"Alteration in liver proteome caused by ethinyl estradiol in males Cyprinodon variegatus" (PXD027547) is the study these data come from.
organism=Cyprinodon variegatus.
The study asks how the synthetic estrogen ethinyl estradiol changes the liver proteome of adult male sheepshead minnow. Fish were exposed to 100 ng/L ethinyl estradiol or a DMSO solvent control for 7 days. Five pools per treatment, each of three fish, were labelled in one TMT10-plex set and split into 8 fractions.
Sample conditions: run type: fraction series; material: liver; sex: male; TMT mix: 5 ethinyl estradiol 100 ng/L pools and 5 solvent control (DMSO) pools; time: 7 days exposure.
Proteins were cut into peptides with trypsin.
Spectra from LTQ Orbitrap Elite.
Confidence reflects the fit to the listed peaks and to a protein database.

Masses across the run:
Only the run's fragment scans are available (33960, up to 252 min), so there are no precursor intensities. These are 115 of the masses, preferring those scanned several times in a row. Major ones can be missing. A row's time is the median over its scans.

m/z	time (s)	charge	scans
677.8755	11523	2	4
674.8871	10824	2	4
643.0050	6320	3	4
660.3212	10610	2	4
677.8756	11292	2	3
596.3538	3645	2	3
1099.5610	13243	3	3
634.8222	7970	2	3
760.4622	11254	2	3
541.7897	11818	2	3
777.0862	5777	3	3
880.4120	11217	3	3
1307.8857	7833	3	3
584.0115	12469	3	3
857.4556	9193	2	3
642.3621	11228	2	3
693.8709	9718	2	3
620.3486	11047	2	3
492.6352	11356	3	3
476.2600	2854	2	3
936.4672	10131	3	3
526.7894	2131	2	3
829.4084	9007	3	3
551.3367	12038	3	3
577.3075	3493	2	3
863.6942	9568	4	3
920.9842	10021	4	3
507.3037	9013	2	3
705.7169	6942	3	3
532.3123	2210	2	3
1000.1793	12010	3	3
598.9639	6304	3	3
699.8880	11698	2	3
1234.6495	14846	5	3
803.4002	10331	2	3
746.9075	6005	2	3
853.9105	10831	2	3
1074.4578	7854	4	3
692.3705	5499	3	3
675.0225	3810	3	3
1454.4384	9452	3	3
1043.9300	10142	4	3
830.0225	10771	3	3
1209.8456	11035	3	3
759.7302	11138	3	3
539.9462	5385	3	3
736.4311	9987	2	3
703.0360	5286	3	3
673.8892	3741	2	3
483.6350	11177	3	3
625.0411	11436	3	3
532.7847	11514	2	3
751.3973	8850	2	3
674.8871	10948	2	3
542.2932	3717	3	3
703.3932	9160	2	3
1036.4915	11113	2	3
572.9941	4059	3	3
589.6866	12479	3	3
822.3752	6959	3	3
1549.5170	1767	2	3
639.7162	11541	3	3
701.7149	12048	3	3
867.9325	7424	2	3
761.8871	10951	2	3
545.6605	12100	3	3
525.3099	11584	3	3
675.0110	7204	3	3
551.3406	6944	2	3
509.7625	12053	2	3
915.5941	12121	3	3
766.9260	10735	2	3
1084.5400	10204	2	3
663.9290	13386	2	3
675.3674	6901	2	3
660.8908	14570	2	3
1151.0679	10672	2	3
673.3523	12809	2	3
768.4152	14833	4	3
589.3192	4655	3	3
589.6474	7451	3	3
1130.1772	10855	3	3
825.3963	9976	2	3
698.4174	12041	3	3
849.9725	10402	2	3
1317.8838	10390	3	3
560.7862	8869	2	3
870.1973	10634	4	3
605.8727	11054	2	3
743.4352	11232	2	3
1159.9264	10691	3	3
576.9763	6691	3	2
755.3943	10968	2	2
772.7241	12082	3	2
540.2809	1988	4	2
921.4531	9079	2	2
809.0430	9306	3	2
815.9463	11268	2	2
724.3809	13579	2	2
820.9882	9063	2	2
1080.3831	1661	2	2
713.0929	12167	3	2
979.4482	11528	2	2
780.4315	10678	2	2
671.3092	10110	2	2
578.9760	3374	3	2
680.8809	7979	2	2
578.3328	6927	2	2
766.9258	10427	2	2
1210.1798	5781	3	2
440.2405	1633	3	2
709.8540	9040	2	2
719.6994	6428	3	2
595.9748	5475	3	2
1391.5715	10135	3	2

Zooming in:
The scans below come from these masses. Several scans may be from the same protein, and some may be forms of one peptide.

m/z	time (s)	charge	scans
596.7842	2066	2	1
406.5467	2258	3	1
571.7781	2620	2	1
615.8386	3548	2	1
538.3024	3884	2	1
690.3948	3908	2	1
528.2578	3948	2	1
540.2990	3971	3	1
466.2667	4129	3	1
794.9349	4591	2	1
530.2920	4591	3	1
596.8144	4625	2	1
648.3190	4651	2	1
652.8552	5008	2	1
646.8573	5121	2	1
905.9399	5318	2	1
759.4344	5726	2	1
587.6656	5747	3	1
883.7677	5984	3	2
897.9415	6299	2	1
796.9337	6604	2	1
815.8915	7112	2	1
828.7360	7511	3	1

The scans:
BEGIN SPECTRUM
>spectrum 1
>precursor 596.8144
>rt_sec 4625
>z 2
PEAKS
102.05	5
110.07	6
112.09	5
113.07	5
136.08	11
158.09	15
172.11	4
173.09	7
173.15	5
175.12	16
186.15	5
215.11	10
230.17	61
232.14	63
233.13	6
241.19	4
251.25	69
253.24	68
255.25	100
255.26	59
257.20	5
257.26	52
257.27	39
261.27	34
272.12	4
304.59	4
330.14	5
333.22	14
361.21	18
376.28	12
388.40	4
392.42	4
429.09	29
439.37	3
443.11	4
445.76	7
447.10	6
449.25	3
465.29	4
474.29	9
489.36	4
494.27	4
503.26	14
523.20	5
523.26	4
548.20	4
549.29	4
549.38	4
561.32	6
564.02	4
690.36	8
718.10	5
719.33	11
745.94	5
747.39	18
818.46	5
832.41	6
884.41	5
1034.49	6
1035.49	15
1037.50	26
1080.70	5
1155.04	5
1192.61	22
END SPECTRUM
Assignment: [TMT6plex]-MISEGVDGR
Estimated confidence: confident
From: Protein kinase C (A0A3Q2D0P9)
Marked peaks: 102.05 is imm E | 112.09 is imm R-NH3 | 158.09 is y1-NH3 | 175.12 is y1 | 215.11 is y2-NH3 | 230.17 is cleaved tag | 232.14 is y2 | 272.12 is int(GVD) | 330.14 is y3-NH3 | 333.22 is a1 | 361.21 is b1 | 474.29 is b2 | 503.26 is y5 | 561.32 is b3 | 690.36 is b4 | 719.33 is y7 | 747.39 is b5 | 832.41 is y8 | 1192.61 is p

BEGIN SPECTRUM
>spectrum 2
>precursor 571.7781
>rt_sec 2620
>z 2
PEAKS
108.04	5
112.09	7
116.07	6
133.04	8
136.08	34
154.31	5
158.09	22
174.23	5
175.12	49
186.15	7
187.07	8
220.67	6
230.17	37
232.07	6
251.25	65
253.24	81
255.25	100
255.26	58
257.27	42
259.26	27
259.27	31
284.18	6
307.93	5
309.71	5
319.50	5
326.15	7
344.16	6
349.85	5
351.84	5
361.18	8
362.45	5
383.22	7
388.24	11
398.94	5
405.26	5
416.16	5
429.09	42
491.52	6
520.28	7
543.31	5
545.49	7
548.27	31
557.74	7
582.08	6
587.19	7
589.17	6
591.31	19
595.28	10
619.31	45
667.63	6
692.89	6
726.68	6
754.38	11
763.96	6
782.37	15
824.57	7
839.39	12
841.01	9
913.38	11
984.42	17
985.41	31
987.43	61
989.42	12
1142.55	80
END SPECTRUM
Assignment: [TMT6plex]-GTC[Carbamidomethyl]AYGER
Estimated confidence: confident
From: E3 ubiquitin-protein ligase makorin-2 (A0A3Q2D1F6)
Marked peaks: 112.09 is imm R-NH3 | 133.04 is imm C(cam) | 136.08 is imm Y | 158.09 is y1-NH3 | 175.12 is y1 | 230.17 is cleaved tag | 344.16 is y3-NH3 | 361.18 is y3 | 388.24 is b2 | 520.28 is a3 | 548.27 is b3 | 591.31 is a4 | 595.28 is y5 | 619.31 is b4 | 754.38 is a5 | 782.37 is b5 | 839.39 is b6 | 1142.55 is p

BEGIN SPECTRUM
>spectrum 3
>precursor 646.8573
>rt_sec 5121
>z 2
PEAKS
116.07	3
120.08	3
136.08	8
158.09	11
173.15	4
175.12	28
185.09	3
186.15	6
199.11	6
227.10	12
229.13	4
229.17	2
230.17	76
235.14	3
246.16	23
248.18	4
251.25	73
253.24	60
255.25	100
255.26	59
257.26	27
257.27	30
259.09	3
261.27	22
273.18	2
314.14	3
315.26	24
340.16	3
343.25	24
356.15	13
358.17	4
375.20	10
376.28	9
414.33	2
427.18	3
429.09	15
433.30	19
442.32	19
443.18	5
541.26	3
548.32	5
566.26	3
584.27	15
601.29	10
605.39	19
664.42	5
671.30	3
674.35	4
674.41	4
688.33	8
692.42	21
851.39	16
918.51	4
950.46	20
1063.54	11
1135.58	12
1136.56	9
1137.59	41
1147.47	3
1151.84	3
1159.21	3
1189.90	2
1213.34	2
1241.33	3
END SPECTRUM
Assignment: [TMT6plex]-IVYSPEEAR
Estimated confidence: confident
From: Succinate--CoA ligase [ADP-forming] subunit beta, mitochondrial (SUCLA2, A0A3Q2DKI6)
Marked peaks: 136.08 is imm Y | 158.09 is y1-NH3 | 175.12 is y1 | 229.13 is y2-NH3 | 230.17 is cleaved tag | 246.16 is y2 | 314.14 is int(SPE) | 315.26 is a1 | 343.25 is b1 | 356.15 is int(PEE) | 358.17 is y3-NH3 | 375.20 is y3 | 414.33 is a2 | 427.18 is int(PEEA) | 442.32 is b2 | 443.18 is int(SPEE) | 584.27 is y5-NH3 | 601.29 is y5 | 605.39 is b3 | 664.42 is a4 | 671.30 is y6-NH3 | 674.41 is b4-H2O | 688.33 is y6 | 692.42 is b4 | 851.39 is y7 | 918.51 is b6 | 950.46 is y8

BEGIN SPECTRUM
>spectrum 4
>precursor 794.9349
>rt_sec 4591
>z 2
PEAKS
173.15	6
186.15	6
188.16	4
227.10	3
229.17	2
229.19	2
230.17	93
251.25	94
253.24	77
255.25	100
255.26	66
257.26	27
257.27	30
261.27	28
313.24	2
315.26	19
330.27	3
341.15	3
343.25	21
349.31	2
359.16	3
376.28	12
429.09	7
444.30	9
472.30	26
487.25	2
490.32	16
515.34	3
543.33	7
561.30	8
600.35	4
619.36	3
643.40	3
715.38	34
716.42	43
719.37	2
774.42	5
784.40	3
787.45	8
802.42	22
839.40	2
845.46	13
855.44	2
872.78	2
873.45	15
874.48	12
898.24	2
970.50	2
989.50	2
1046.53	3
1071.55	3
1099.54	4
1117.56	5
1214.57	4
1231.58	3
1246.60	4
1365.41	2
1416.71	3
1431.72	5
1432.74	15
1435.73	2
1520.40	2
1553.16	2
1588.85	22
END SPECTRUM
Assignment: [TMT6plex]-LEAGDSAPENK[TMT6plex]
Estimated confidence: confident
From: NADH dehydrogenase [ubiquinone] iron-sulfur protein 3, mitochondrial (A0A3Q2DSV9)
Marked peaks: 230.17 is cleaved tag | 315.26 is a1 | 341.15 is int(PEN) | 343.25 is b1 | 376.28 is y1 | 444.30 is a2 | 472.30 is b2 | 490.32 is y2 | 515.34 is a3 | 543.33 is b3 | 600.35 is b4 | 619.36 is y3 | 715.38 is b5 | 716.42 is y4 | 774.42 is a6 | 784.40 is b6-H2O | 787.45 is y5 | 802.42 is b6 | 845.46 is a7 | 855.44 is b7-H2O | 873.45 is b7 | 874.48 is y6 | 970.50 is b8 | 989.50 is y7 | 1046.53 is y8 | 1071.55 is a9 | 1099.54 is b9 | 1117.56 is y9 | 1246.60 is y10 | 1588.85 is p

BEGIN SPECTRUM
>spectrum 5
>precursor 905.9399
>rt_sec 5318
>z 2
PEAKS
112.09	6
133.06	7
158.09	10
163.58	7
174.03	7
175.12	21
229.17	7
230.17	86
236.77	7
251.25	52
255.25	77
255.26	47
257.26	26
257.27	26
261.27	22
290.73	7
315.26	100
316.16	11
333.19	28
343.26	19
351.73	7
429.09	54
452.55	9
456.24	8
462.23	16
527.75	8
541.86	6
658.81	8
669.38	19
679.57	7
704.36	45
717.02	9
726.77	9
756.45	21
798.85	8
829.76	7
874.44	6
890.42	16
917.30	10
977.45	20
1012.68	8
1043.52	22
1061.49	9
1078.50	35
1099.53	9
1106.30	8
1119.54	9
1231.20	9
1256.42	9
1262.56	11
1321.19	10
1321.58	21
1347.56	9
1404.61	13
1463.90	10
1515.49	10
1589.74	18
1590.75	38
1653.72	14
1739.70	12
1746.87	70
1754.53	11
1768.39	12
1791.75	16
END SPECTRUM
Assignment: [TMT6plex]-IM[Oxidation]GADTSADLEETGR
Estimated confidence: confident
From: ATP synthase subunit alpha (A0A3Q2G3Z7)
Marked peaks: 112.09 is imm R-NH3 | 158.09 is y1-NH3 | 175.12 is y1 | 230.17 is cleaved tag | 315.26 is a1 | 316.16 is y3-NH3 | 333.19 is y3 | 343.26 is b1 | 462.23 is y4 | 669.38 is b5-CH4SO | 704.36 is y6 | 890.42 is y8 | 977.45 is y9 | 1043.52 is b9-CH4SO | 1061.49 is y10-NH3 | 1078.50 is y10 | 1321.58 is y13

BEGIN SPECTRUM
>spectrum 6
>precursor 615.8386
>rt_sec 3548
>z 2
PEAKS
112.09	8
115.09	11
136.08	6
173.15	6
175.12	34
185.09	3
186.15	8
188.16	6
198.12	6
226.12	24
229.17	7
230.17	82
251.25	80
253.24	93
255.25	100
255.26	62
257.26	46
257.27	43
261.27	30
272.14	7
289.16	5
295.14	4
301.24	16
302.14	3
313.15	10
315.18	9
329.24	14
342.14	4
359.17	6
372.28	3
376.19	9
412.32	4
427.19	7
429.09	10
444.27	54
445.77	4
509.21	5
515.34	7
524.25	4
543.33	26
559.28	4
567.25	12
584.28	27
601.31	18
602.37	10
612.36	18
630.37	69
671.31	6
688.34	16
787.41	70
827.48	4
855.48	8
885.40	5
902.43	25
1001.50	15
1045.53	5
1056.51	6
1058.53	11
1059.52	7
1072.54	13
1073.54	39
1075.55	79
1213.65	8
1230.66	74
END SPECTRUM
Assignment: [TMT6plex]-VDVSPQSNR
Estimated confidence: confident
From: Aconitase 2, mitochondrial (A0A3Q2FJS2)
Marked peaks: 112.09 is imm R-NH3 | 175.12 is y1 | 230.17 is cleaved tag | 272.14 is y2-NH3 | 289.16 is y2 | 295.14 is int(SPQ-H2O) | 301.24 is a1 | 302.14 is int(DVS) | 313.15 is int(SPQ) | 329.24 is b1 | 359.17 is y3-NH3 | 376.19 is y3 | 427.19 is int(PQSN) | 444.27 is b2 | 515.34 is a3 | 543.33 is b3 | 584.28 is y5-NH3 | 601.31 is y5 | 602.37 is a4 | 612.36 is b4-H2O | 630.37 is b4 | 671.31 is y6-NH3 | 688.34 is y6 | 787.41 is y7 | 827.48 is a6 | 855.48 is b6 | 885.40 is y8-NH3 | 902.43 is y8 | 1230.66 is p

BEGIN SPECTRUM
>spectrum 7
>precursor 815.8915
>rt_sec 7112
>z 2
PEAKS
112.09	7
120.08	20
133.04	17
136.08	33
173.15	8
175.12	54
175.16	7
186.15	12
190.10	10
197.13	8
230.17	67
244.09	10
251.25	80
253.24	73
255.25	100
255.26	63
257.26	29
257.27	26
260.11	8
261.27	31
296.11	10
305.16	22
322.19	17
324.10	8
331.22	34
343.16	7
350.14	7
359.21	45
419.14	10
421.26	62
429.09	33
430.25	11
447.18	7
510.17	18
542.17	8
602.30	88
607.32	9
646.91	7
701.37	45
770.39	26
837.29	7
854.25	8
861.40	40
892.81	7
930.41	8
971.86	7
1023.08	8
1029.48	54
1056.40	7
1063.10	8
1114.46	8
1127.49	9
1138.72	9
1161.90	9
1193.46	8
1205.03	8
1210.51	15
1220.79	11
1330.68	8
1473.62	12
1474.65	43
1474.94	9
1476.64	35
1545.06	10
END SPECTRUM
Assignment: [TMT6plex]-EAGDVC[Carbamidomethyl]YADVFR
Estimated confidence: confident
From: Splicing factor, arginine/serine-rich 1 (SRSF1, A0A3Q2FIT6)
Marked peaks: 112.09 is imm R-NH3 | 120.08 is imm F | 133.04 is imm C(cam) | 136.08 is imm Y | 175.12 is y1 | 230.17 is cleaved tag | 244.09 is int(AGD) | 305.16 is y2-NH3 | 322.19 is y2 | 331.22 is a1 | 343.16 is int(AGDV) | 350.14 is int(YAD) | 359.21 is b1 | 421.26 is y3 | 430.25 is b2 | 510.17 is int(C[Carbamidomethyl]YAD) | 602.30 is b4 | 607.32 is y5 | 701.37 is b5 | 770.39 is y6 | 861.40 is b6 | 930.41 is y7 | 1029.48 is y8 | 1127.49 is y9-NH3

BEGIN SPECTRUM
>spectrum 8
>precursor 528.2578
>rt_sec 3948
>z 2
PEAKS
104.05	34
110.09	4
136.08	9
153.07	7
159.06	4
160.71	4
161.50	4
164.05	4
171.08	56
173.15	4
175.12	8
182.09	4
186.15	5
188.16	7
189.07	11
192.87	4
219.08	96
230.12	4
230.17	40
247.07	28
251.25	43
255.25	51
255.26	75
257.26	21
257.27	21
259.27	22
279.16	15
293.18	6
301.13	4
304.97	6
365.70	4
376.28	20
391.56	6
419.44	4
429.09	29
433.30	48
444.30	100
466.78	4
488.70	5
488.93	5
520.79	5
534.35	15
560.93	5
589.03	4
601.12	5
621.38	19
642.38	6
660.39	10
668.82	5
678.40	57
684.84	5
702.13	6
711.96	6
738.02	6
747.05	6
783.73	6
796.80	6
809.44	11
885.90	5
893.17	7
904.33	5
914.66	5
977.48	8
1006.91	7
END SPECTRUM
Assignment: not identified

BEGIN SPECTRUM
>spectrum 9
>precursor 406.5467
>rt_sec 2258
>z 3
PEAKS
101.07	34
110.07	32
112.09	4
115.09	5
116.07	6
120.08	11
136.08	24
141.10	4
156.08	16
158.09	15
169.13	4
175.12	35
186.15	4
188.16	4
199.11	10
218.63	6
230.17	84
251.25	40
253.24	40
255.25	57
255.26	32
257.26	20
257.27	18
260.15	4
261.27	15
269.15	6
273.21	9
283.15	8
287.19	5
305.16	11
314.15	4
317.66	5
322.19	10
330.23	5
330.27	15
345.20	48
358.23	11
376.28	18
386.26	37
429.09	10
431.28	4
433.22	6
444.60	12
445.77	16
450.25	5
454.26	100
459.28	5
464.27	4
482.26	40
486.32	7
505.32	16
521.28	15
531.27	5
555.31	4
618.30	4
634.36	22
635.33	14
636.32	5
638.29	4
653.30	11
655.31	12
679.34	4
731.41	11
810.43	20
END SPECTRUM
Assignment: [TMT6plex]-DHTNAQFR
Estimated confidence: confident
From: NADH dehydrogenase [ubiquinone] iron-sulfur protein 3, mitochondrial (A0A3Q2DSV9)
Marked peaks: 101.07 is imm Q | 110.07 is imm H | 112.09 is imm R-NH3 | 120.08 is imm F | 158.09 is y1-NH3 | 175.12 is y1 | 230.17 is cleaved tag | 283.15 is b3-H2O++ | 305.16 is y2-NH3 | 314.15 is int(NAQ) | 322.19 is y2 | 345.20 is b1 | 433.22 is y3-NH3 | 450.25 is y3 | 454.26 is a2 | 482.26 is b2 | 521.28 is y4 | 555.31 is a3 | 618.30 is y5-NH3 | 635.33 is y5 | 679.34 is b4-H2O

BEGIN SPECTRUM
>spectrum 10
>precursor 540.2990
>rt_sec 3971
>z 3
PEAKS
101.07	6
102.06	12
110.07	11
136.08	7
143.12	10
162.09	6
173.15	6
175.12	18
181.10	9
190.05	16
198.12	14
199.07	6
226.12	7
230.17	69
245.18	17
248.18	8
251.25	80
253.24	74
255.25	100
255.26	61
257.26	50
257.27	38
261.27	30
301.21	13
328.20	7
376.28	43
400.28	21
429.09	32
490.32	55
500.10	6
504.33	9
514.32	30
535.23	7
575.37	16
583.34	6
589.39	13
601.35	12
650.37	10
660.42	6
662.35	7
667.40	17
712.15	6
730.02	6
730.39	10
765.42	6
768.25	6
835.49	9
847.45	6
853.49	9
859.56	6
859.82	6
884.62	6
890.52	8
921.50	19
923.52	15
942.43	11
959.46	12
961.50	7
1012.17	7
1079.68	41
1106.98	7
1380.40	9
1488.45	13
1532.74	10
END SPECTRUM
Assignment: [TMT6plex]-AVNSENDAVNK[TMT6plex]
Estimated confidence: confident
From: Aconitase 2, mitochondrial (A0A3Q2FJS2)
Marked peaks: 102.06 is imm E | 230.17 is cleaved tag | 301.21 is b1 | 376.28 is y1 | 400.28 is b2 | 490.32 is y2 | 514.32 is b3 | 583.34 is b4-H2O | 589.39 is y3 | 601.35 is b4 | 660.42 is y4 | 730.39 is b5 | 942.43 is b7-NH3 | 959.46 is b7

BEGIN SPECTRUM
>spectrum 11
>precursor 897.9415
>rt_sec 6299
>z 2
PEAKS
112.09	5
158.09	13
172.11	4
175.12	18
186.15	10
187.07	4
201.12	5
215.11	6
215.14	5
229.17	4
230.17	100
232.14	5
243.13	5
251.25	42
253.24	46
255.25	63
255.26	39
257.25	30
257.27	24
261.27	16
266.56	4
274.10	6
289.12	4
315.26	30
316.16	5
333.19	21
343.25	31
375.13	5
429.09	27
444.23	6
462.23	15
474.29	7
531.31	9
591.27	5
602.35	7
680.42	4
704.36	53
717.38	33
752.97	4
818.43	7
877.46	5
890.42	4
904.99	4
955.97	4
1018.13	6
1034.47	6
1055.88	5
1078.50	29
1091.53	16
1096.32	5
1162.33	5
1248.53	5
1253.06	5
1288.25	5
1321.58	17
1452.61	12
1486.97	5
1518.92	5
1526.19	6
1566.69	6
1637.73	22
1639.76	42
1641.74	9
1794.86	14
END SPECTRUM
Compared with scan 5, this peptide measures about 16.00 Da lighter. Shared peaks include that scan's b1, y1, y3, y4, y6, y8, y10 and y13.
Assignment: [TMT6plex]-IMGADTSADLEETGR
Estimated confidence: confident
From: ATP synthase subunit alpha (A0A3Q2G3Z7)
Marked peaks: 112.09 is imm R-NH3 | 158.09 is y1-NH3 | 175.12 is y1 | 215.11 is y2-NH3 | 230.17 is cleaved tag | 232.14 is y2 | 274.10 is int(SAD) | 315.26 is a1 | 316.16 is y3-NH3 | 333.19 is y3 | 343.25 is b1 | 375.13 is int(MGAD) | 462.23 is y4 | 474.29 is b2 | 531.31 is b3 | 591.27 is y5 | 602.35 is b4 | 704.36 is y6 | 717.38 is b5 | 818.43 is b6 | 890.42 is y8 | 1078.50 is y10 | 1091.53 is b9 | 1321.58 is y13 | 1452.61 is y14

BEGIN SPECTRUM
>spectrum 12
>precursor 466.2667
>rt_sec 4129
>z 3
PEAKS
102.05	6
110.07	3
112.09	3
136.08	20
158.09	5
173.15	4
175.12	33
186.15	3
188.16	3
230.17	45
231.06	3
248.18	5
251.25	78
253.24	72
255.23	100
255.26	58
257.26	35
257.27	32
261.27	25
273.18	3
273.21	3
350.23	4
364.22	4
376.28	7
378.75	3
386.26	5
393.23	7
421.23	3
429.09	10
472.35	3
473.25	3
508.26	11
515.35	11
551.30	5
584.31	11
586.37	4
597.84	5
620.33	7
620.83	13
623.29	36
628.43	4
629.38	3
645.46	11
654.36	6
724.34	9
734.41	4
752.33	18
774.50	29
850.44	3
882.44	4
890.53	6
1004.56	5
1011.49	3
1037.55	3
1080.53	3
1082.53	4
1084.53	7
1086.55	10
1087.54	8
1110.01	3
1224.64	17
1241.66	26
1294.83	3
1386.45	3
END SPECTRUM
Assignment: [TMT6plex]-YDDELK[TMT6plex]R
Estimated confidence: probable
From: NADH dehydrogenase [ubiquinone] iron-sulfur protein 3, mitochondrial (A0A3Q2DSV9)
Marked peaks: 102.05 is imm E | 112.09 is imm R-NH3 | 136.08 is imm Y | 158.09 is y1-NH3 | 175.12 is y1 | 230.17 is cleaved tag | 378.75 is y4-H2O++ | 393.23 is b1 | 508.26 is b2 | 515.35 is y2-NH3 | 623.29 is b3 | 628.43 is y3-NH3 | 645.46 is y3 | 724.34 is a4 | 752.33 is b4 | 774.50 is y4 | 1004.56 is y6

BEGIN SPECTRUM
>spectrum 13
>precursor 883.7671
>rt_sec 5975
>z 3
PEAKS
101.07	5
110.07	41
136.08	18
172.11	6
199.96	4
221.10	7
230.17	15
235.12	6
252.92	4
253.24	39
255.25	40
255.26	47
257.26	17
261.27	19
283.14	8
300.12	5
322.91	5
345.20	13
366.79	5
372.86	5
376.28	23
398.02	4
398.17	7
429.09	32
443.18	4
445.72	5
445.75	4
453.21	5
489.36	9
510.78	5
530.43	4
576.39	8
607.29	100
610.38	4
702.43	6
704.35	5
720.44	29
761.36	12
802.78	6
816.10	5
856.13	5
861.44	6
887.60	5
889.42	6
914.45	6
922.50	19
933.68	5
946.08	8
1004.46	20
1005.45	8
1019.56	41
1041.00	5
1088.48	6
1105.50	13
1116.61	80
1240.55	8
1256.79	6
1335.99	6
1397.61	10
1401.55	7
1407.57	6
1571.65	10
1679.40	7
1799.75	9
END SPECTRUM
Assignment: [TMT6plex]-DFDPGQDTYQHPPSDGSSLK[TMT6plex]
Estimated confidence: confident
From: Aconitase 2, mitochondrial (A0A3Q2FJS2)
Marked peaks: 101.07 is imm Q | 110.07 is imm H | 136.08 is imm Y | 230.17 is cleaved tag | 235.12 is int(HP) | 283.14 is int(PGQ) | 300.12 is int(PSD) | 345.20 is b1 | 376.28 is y1 | 398.17 is int(DPGQ) | 489.36 is y2 | 576.39 is y3 | 607.29 is b3 | 702.43 is y5-H2O | 704.35 is b4 | 720.44 is y5 | 761.36 is b5 | 861.44 is a6 | 889.42 is b6 | 922.50 is y7 | 1004.46 is b7 | 1019.56 is y8 | 1088.48 is b8-NH3 | 1105.50 is b8 | 1116.61 is y9

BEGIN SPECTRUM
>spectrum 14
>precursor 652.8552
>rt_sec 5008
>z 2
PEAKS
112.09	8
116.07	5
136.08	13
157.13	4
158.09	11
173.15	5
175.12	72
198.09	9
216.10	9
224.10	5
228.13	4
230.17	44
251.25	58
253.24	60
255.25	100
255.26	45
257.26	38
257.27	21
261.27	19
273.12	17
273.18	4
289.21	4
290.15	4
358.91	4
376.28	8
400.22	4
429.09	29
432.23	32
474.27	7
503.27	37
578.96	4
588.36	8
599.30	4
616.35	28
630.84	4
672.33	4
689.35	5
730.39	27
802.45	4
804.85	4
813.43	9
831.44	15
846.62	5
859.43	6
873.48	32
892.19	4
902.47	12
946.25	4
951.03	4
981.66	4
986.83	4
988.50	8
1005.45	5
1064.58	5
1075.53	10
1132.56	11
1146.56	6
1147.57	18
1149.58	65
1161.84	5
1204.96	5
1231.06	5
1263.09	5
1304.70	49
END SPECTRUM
Assignment: [TMT6plex]-SDALNTAIDR
Estimated confidence: confident
From: Catenin alpha-1 (A0A3Q2E4V1)
Marked peaks: 112.09 is imm R-NH3 | 158.09 is y1-NH3 | 175.12 is y1 | 230.17 is cleaved tag | 273.12 is y2-NH3 | 289.21 is a1 | 290.15 is y2 | 400.22 is int(ALNT) | 432.23 is b2 | 474.27 is y4 | 503.27 is b3 | 588.36 is a4 | 616.35 is b4 | 672.33 is y6-NH3 | 689.35 is y6 | 730.39 is b5 | 802.45 is y7 | 813.43 is b6-H2O | 831.44 is b6 | 873.48 is y8 | 902.47 is b7 | 988.50 is y9 | 1304.70 is p

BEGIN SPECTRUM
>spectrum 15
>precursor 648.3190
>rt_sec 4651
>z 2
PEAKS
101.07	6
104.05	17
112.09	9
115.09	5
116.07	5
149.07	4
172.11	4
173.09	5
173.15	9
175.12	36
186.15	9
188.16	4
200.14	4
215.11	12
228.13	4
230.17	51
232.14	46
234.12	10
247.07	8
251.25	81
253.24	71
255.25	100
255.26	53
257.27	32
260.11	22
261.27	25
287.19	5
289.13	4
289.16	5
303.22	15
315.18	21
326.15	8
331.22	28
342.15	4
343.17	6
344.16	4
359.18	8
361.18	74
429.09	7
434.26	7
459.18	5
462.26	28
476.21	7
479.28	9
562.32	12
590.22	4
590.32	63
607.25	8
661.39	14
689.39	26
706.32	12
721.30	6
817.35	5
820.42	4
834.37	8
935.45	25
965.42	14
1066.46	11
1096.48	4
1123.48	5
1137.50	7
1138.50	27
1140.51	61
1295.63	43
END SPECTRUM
Assignment: [TMT6plex]-TMQVMDEGR
Estimated confidence: confident
From: Glycerate kinase (A0A3Q2CIU7)
Marked peaks: 101.07 is imm Q | 104.05 is imm M | 112.09 is imm R-NH3 | 175.12 is y1 | 215.11 is y2-NH3 | 230.17 is cleaved tag | 232.14 is y2 | 303.22 is a1 | 331.22 is b1 | 343.17 is y3-H2O | 344.16 is y3-NH3 | 359.18 is int(MQV) | 361.18 is y3 | 434.26 is a2 | 459.18 is y4-NH3 | 462.26 is b2 | 476.21 is y4 | 562.32 is a3 | 590.22 is y5-NH3 | 590.32 is b3 | 607.25 is y5 | 661.39 is a4 | 689.39 is b4 | 706.32 is y6 | 817.35 is y7-NH3 | 820.42 is b5 | 834.37 is y7 | 935.45 is b6 | 965.42 is y8 | 1295.63 is p

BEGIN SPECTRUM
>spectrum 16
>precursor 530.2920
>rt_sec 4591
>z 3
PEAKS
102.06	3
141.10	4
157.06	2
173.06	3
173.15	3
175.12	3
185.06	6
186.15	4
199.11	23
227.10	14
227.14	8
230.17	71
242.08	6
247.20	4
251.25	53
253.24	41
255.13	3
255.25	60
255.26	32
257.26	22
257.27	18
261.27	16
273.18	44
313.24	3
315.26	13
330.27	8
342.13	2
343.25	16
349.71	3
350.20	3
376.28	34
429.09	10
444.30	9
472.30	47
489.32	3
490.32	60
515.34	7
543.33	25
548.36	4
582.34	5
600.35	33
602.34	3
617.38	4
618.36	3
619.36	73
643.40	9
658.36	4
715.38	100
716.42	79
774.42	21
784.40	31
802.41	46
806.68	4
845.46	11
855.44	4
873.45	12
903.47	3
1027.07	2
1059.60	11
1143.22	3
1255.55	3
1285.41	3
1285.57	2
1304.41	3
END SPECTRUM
Same neutral mass as scan 4, at another charge and at about the same time. Shared peaks include scan 4's b4, b5, b6, b7, y1, y2, y3 and y4.
Assignment: [TMT6plex]-LEAGDSAPENK[TMT6plex]
Estimated confidence: confident
From: NADH dehydrogenase [ubiquinone] iron-sulfur protein 3, mitochondrial (A0A3Q2DSV9)
Marked peaks: 102.06 is imm E | 173.06 is int(GD) | 199.11 is int(PE-CO) | 227.10 is int(PE) | 230.17 is cleaved tag | 315.26 is a1 | 343.25 is b1 | 349.71 is y4-H2O++ | 350.20 is y4-NH3++ | 376.28 is y1 | 444.30 is a2 | 472.30 is b2 | 490.32 is y2 | 515.34 is a3 | 543.33 is b3 | 582.34 is b4-H2O | 600.35 is b4 | 602.34 is y3-NH3 | 619.36 is y3 | 715.38 is b5 | 716.42 is y4 | 774.42 is a6 | 784.40 is b6-H2O | 802.41 is b6 | 845.46 is a7 | 855.44 is b7-H2O | 873.45 is b7

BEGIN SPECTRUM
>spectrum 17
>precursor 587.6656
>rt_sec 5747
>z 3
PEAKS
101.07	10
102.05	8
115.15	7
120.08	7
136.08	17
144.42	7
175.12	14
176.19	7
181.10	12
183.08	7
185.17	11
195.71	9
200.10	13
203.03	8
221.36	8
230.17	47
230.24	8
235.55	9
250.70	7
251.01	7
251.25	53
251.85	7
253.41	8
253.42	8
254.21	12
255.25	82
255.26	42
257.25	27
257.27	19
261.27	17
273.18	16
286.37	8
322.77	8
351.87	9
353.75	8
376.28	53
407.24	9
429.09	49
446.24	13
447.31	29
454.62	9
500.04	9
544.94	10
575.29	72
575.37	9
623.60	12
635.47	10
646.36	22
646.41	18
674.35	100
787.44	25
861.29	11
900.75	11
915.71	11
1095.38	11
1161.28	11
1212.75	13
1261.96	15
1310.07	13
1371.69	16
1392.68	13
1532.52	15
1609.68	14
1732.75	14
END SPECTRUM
Assignment: [TMT6plex]-SEEVLQAEAQAK[TMT6plex]
Estimated confidence: confident
From: Small ribosomal subunit protein mS25 (A0A3Q2FTT0)
Marked peaks: 101.07 is imm Q | 102.05 is imm E | 230.17 is cleaved tag | 376.28 is y1 | 446.24 is b2 | 447.31 is y2 | 575.29 is b3 | 575.37 is y3 | 646.36 is a4 | 646.41 is y4 | 674.35 is b4 | 787.44 is b5

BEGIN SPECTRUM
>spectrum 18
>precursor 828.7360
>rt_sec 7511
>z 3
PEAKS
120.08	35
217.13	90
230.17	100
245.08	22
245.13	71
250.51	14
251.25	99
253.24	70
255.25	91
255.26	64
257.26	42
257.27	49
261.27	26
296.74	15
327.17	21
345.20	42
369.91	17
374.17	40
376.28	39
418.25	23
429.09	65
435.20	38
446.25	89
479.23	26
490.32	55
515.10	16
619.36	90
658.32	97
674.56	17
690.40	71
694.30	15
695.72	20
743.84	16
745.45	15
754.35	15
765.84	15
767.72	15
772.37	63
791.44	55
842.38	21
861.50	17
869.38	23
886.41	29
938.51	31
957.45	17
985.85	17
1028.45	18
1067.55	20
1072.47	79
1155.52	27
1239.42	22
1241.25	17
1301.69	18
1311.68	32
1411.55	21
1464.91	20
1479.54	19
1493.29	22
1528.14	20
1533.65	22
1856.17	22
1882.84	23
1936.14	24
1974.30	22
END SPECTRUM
Assignment: [TMT6plex]-DTPDNNADTPFEFTAENK[TMT6plex]
Estimated confidence: confident
From: NADH dehydrogenase [ubiquinone] flavoprotein 2, mitochondrial (A0A3Q2GAM0)
Marked peaks: 120.08 is imm F | 230.17 is cleaved tag | 345.20 is b1 | 374.17 is int(PFE) | 376.28 is y1 | 418.25 is a2 | 446.25 is b2 | 490.32 is y2 | 619.36 is y3 | 658.32 is b4 | 690.40 is y4 | 754.35 is b5-H2O | 772.37 is b5 | 791.44 is y5 | 869.38 is b6-NH3 | 886.41 is b6 | 938.51 is y6 | 957.45 is b7 | 1067.55 is y7 | 1072.47 is b8 | 1155.52 is b9-H2O | 1311.68 is y9

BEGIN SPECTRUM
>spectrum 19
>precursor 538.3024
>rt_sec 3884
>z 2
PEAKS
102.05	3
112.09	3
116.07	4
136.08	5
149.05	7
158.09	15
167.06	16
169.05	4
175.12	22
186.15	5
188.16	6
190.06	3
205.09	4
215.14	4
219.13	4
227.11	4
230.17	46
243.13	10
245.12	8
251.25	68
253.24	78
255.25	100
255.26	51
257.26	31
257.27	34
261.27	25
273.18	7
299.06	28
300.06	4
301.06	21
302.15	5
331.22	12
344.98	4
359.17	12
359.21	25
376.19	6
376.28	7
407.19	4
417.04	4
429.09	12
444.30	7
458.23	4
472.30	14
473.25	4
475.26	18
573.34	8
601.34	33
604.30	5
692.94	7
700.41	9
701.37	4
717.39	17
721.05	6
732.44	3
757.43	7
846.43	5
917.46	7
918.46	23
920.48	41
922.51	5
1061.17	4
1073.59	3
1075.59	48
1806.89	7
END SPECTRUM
Assignment: [TMT6plex]-EIEVGGSR
Estimated confidence: confident
From: 40S ribosomal protein S7 (A0A3Q2GNI1)
Marked peaks: 102.05 is imm E | 112.09 is imm R-NH3 | 158.09 is y1-NH3 | 175.12 is y1 | 230.17 is cleaved tag | 245.12 is y2-NH3 | 302.15 is y3-NH3 | 331.22 is a1 | 359.17 is y4-NH3 | 359.21 is b1 | 376.19 is y4 | 444.30 is a2 | 458.23 is y5-NH3 | 472.30 is b2 | 475.26 is y5 | 573.34 is a3 | 601.34 is b3 | 604.30 is y6 | 700.41 is b4 | 717.39 is y7 | 757.43 is b5 | 1075.59 is p

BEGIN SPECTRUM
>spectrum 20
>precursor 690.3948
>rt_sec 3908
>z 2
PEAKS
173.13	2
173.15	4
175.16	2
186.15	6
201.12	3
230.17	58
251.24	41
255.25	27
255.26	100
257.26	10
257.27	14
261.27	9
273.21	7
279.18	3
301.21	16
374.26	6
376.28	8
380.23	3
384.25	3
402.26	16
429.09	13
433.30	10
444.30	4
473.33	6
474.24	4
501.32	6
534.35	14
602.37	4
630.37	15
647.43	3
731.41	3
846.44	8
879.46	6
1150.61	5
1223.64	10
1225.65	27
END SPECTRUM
Assignment: [TMT6plex]-ATVETDTGK[TMT6plex]
Estimated confidence: confident
From: Myosin, heavy chain b (A0A3Q2CWY5)
Marked peaks: 230.17 is cleaved tag | 273.21 is a1 | 301.21 is b1 | 374.26 is a2 | 376.28 is y1 | 384.25 is b2-H2O | 402.26 is b2 | 433.30 is y2 | 473.33 is a3 | 501.32 is b3 | 534.35 is y3 | 602.37 is a4 | 630.37 is b4 | 731.41 is b5 | 846.44 is b6 | 879.46 is y6

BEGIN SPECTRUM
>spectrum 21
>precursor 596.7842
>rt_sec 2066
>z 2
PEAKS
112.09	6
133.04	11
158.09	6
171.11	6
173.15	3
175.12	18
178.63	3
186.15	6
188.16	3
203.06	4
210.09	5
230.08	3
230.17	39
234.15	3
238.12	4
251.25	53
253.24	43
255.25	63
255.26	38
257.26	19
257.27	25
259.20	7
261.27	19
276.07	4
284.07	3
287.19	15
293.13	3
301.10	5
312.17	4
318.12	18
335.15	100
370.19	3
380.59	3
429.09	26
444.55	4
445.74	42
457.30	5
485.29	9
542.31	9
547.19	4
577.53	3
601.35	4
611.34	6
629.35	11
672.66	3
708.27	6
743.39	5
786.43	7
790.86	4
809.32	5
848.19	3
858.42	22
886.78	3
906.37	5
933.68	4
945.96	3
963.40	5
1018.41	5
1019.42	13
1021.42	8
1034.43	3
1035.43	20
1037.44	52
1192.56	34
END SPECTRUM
Assignment: [TMT6plex]-GPTGSNDC[Carbamidomethyl]R
Estimated confidence: confident
From: Splicing factor, arginine/serine-rich 1 (SRSF1, A0A3Q2FIT6)
Marked peaks: 112.09 is imm R-NH3 | 133.04 is imm C(cam) | 158.09 is y1-NH3 | 175.12 is y1 | 230.17 is cleaved tag | 259.20 is a1 | 287.19 is b1 | 318.12 is y2-NH3 | 335.15 is y2 | 457.30 is a3 | 485.29 is b3 | 542.31 is b4 | 547.19 is y4-NH3 | 601.35 is a5 | 611.34 is b5-H2O | 629.35 is b5 | 708.27 is y6 | 743.39 is b6 | 809.32 is y7 | 858.42 is b7 | 906.37 is y8 | 1192.56 is p

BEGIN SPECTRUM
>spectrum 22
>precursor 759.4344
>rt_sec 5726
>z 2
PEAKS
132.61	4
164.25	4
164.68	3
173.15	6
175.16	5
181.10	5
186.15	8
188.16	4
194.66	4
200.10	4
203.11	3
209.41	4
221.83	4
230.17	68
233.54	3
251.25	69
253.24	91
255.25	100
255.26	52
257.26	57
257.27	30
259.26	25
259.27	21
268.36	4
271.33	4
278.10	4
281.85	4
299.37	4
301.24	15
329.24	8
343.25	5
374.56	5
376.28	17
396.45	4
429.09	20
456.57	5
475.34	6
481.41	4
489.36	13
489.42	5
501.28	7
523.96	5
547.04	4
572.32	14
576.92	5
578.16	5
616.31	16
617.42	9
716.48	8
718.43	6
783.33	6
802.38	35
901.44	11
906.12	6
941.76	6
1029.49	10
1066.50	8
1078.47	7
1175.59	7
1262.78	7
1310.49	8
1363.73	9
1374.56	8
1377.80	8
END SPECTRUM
Assignment: [TMT6plex]-VGDN[Deamidated]ADVQIK[TMT6plex]
Estimated confidence: confident
From: H1.0 linker histone (A0A3Q2C803)
Marked peaks: 230.17 is cleaved tag | 301.24 is a1 | 329.24 is b1 | 376.28 is y1 | 489.36 is y2 | 501.28 is b3 | 616.31 is b4 | 617.42 is y3 | 716.48 is y4 | 802.38 is b6 | 901.44 is b7 | 1029.49 is b8

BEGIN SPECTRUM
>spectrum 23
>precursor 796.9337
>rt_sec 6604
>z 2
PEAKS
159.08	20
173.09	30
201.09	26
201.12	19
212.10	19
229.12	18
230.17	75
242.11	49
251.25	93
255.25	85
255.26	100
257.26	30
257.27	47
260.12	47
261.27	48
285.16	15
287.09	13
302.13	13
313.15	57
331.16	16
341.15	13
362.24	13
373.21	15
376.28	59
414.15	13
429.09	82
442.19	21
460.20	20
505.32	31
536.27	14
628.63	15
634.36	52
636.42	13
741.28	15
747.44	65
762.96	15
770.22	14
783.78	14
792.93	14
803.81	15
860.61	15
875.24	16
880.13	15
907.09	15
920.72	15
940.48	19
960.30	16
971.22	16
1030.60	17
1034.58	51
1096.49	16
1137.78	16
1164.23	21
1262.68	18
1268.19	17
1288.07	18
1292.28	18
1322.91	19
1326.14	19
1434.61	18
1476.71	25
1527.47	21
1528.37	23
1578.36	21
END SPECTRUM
Assignment: TGTAEVSSILEEK[TMT6plex]
Estimated confidence: confident
From: ATP synthase subunit alpha (A0A3Q2G3Z7)
Marked peaks: 159.08 is b2 | 230.17 is cleaved tag | 242.11 is b3-H2O | 260.12 is b3 | 302.13 is int(TAE) | 313.15 is b4-H2O | 331.16 is b4 | 376.28 is y1 | 442.19 is b5-H2O | 460.20 is b5 | 505.32 is y2 | 634.36 is y3 | 747.44 is y4 | 1034.58 is y7 | 1262.68 is y9

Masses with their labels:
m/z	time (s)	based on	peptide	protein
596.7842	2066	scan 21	[TMT6plex]-GPTGSNDC[Carbamidomethyl]R	SRSF1
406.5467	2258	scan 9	[TMT6plex]-DHTNAQFR	NADH dehydrogenase [ubiquinone] iron-sulfur protein 3, mitochondrial (A0A3Q2DSV9)
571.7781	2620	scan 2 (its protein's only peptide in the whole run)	[TMT6plex]-GTC[Carbamidomethyl]AYGER	E3 ubiquitin-protein ligase makorin-2 (A0A3Q2D1F6) (rests on one peptide)
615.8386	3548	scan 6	[TMT6plex]-VDVSPQSNR	Aconitase 2, mitochondrial (A0A3Q2FJS2)
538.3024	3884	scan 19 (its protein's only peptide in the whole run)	[TMT6plex]-EIEVGGSR	40S ribosomal protein S7 (A0A3Q2GNI1) (rests on one peptide)
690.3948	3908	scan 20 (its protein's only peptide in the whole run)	[TMT6plex]-ATVETDTGK[TMT6plex]	Myosin, heavy chain b (A0A3Q2CWY5) (rests on one peptide)
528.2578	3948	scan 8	unlabelled	-
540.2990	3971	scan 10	[TMT6plex]-AVNSENDAVNK[TMT6plex]	Aconitase 2, mitochondrial (A0A3Q2FJS2)
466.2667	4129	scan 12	[TMT6plex]-YDDELK[TMT6plex]R	NADH dehydrogenase [ubiquinone] iron-sulfur protein 3, mitochondrial (A0A3Q2DSV9)
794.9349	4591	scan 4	[TMT6plex]-LEAGDSAPENK[TMT6plex]	NADH dehydrogenase [ubiquinone] iron-sulfur protein 3, mitochondrial (A0A3Q2DSV9)
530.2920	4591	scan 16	[TMT6plex]-LEAGDSAPENK[TMT6plex]	NADH dehydrogenase [ubiquinone] iron-sulfur protein 3, mitochondrial (A0A3Q2DSV9)
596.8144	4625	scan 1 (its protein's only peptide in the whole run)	[TMT6plex]-MISEGVDGR	Protein kinase C (A0A3Q2D0P9) (rests on one peptide)
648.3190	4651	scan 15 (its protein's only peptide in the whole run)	[TMT6plex]-TMQVMDEGR	Glycerate kinase (A0A3Q2CIU7) (rests on one peptide)
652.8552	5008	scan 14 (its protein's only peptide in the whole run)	[TMT6plex]-SDALNTAIDR	Catenin alpha-1 (A0A3Q2E4V1) (rests on one peptide)
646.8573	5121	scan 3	[TMT6plex]-IVYSPEEAR	SUCLA2
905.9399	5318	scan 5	[TMT6plex]-IM[Oxidation]GADTSADLEETGR	ATP synthase subunit alpha (A0A3Q2G3Z7)
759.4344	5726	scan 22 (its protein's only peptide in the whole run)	[TMT6plex]-VGDN[Deamidated]ADVQIK[TMT6plex]	H1.0 linker histone (A0A3Q2C803) (rests on one peptide)
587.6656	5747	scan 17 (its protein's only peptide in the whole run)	[TMT6plex]-SEEVLQAEAQAK[TMT6plex]	Small ribosomal subunit protein mS25 (A0A3Q2FTT0) (rests on one peptide)
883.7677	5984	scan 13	[TMT6plex]-DFDPGQDTYQHPPSDGSSLK[TMT6plex]	Aconitase 2, mitochondrial (A0A3Q2FJS2)
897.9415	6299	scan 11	[TMT6plex]-IMGADTSADLEETGR	ATP synthase subunit alpha (A0A3Q2G3Z7)
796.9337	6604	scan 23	TGTAEVSSILEEK[TMT6plex]	ATP synthase subunit alpha (A0A3Q2G3Z7)
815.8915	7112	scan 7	[TMT6plex]-EAGDVC[Carbamidomethyl]YADVFR	SRSF1
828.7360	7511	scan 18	[TMT6plex]-DTPDNNADTPFEFTAENK[TMT6plex]	NADH dehydrogenase [ubiquinone] flavoprotein 2, mitochondrial (A0A3Q2GAM0)

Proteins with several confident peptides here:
- Scans 4, 9, 12 and 16: 3 peptides of NADH dehydrogenase [ubiquinone] iron-sulfur protein 3, mitochondrial (A0A3Q2DSV9). These scans cover residues 99-106, 209-215 and 252-262 of its 262 residues.
- Scans 5, 11 and 23: 2 peptides of ATP synthase subunit alpha (A0A3Q2G3Z7). These scans cover residues 45-72 of its 551 residues.
- Scans 6, 10 and 13: 3 peptides of Aconitase 2, mitochondrial (A0A3Q2FJS2). These scans cover residues 500-528 and 585-595 of its 744 residues.
- Scans 7 and 21: 2 peptides of Splicing factor, arginine/serine-rich 1 (SRSF1, A0A3Q2FIT6). These scans cover residues 8-16 and 144-155 of its 247 residues.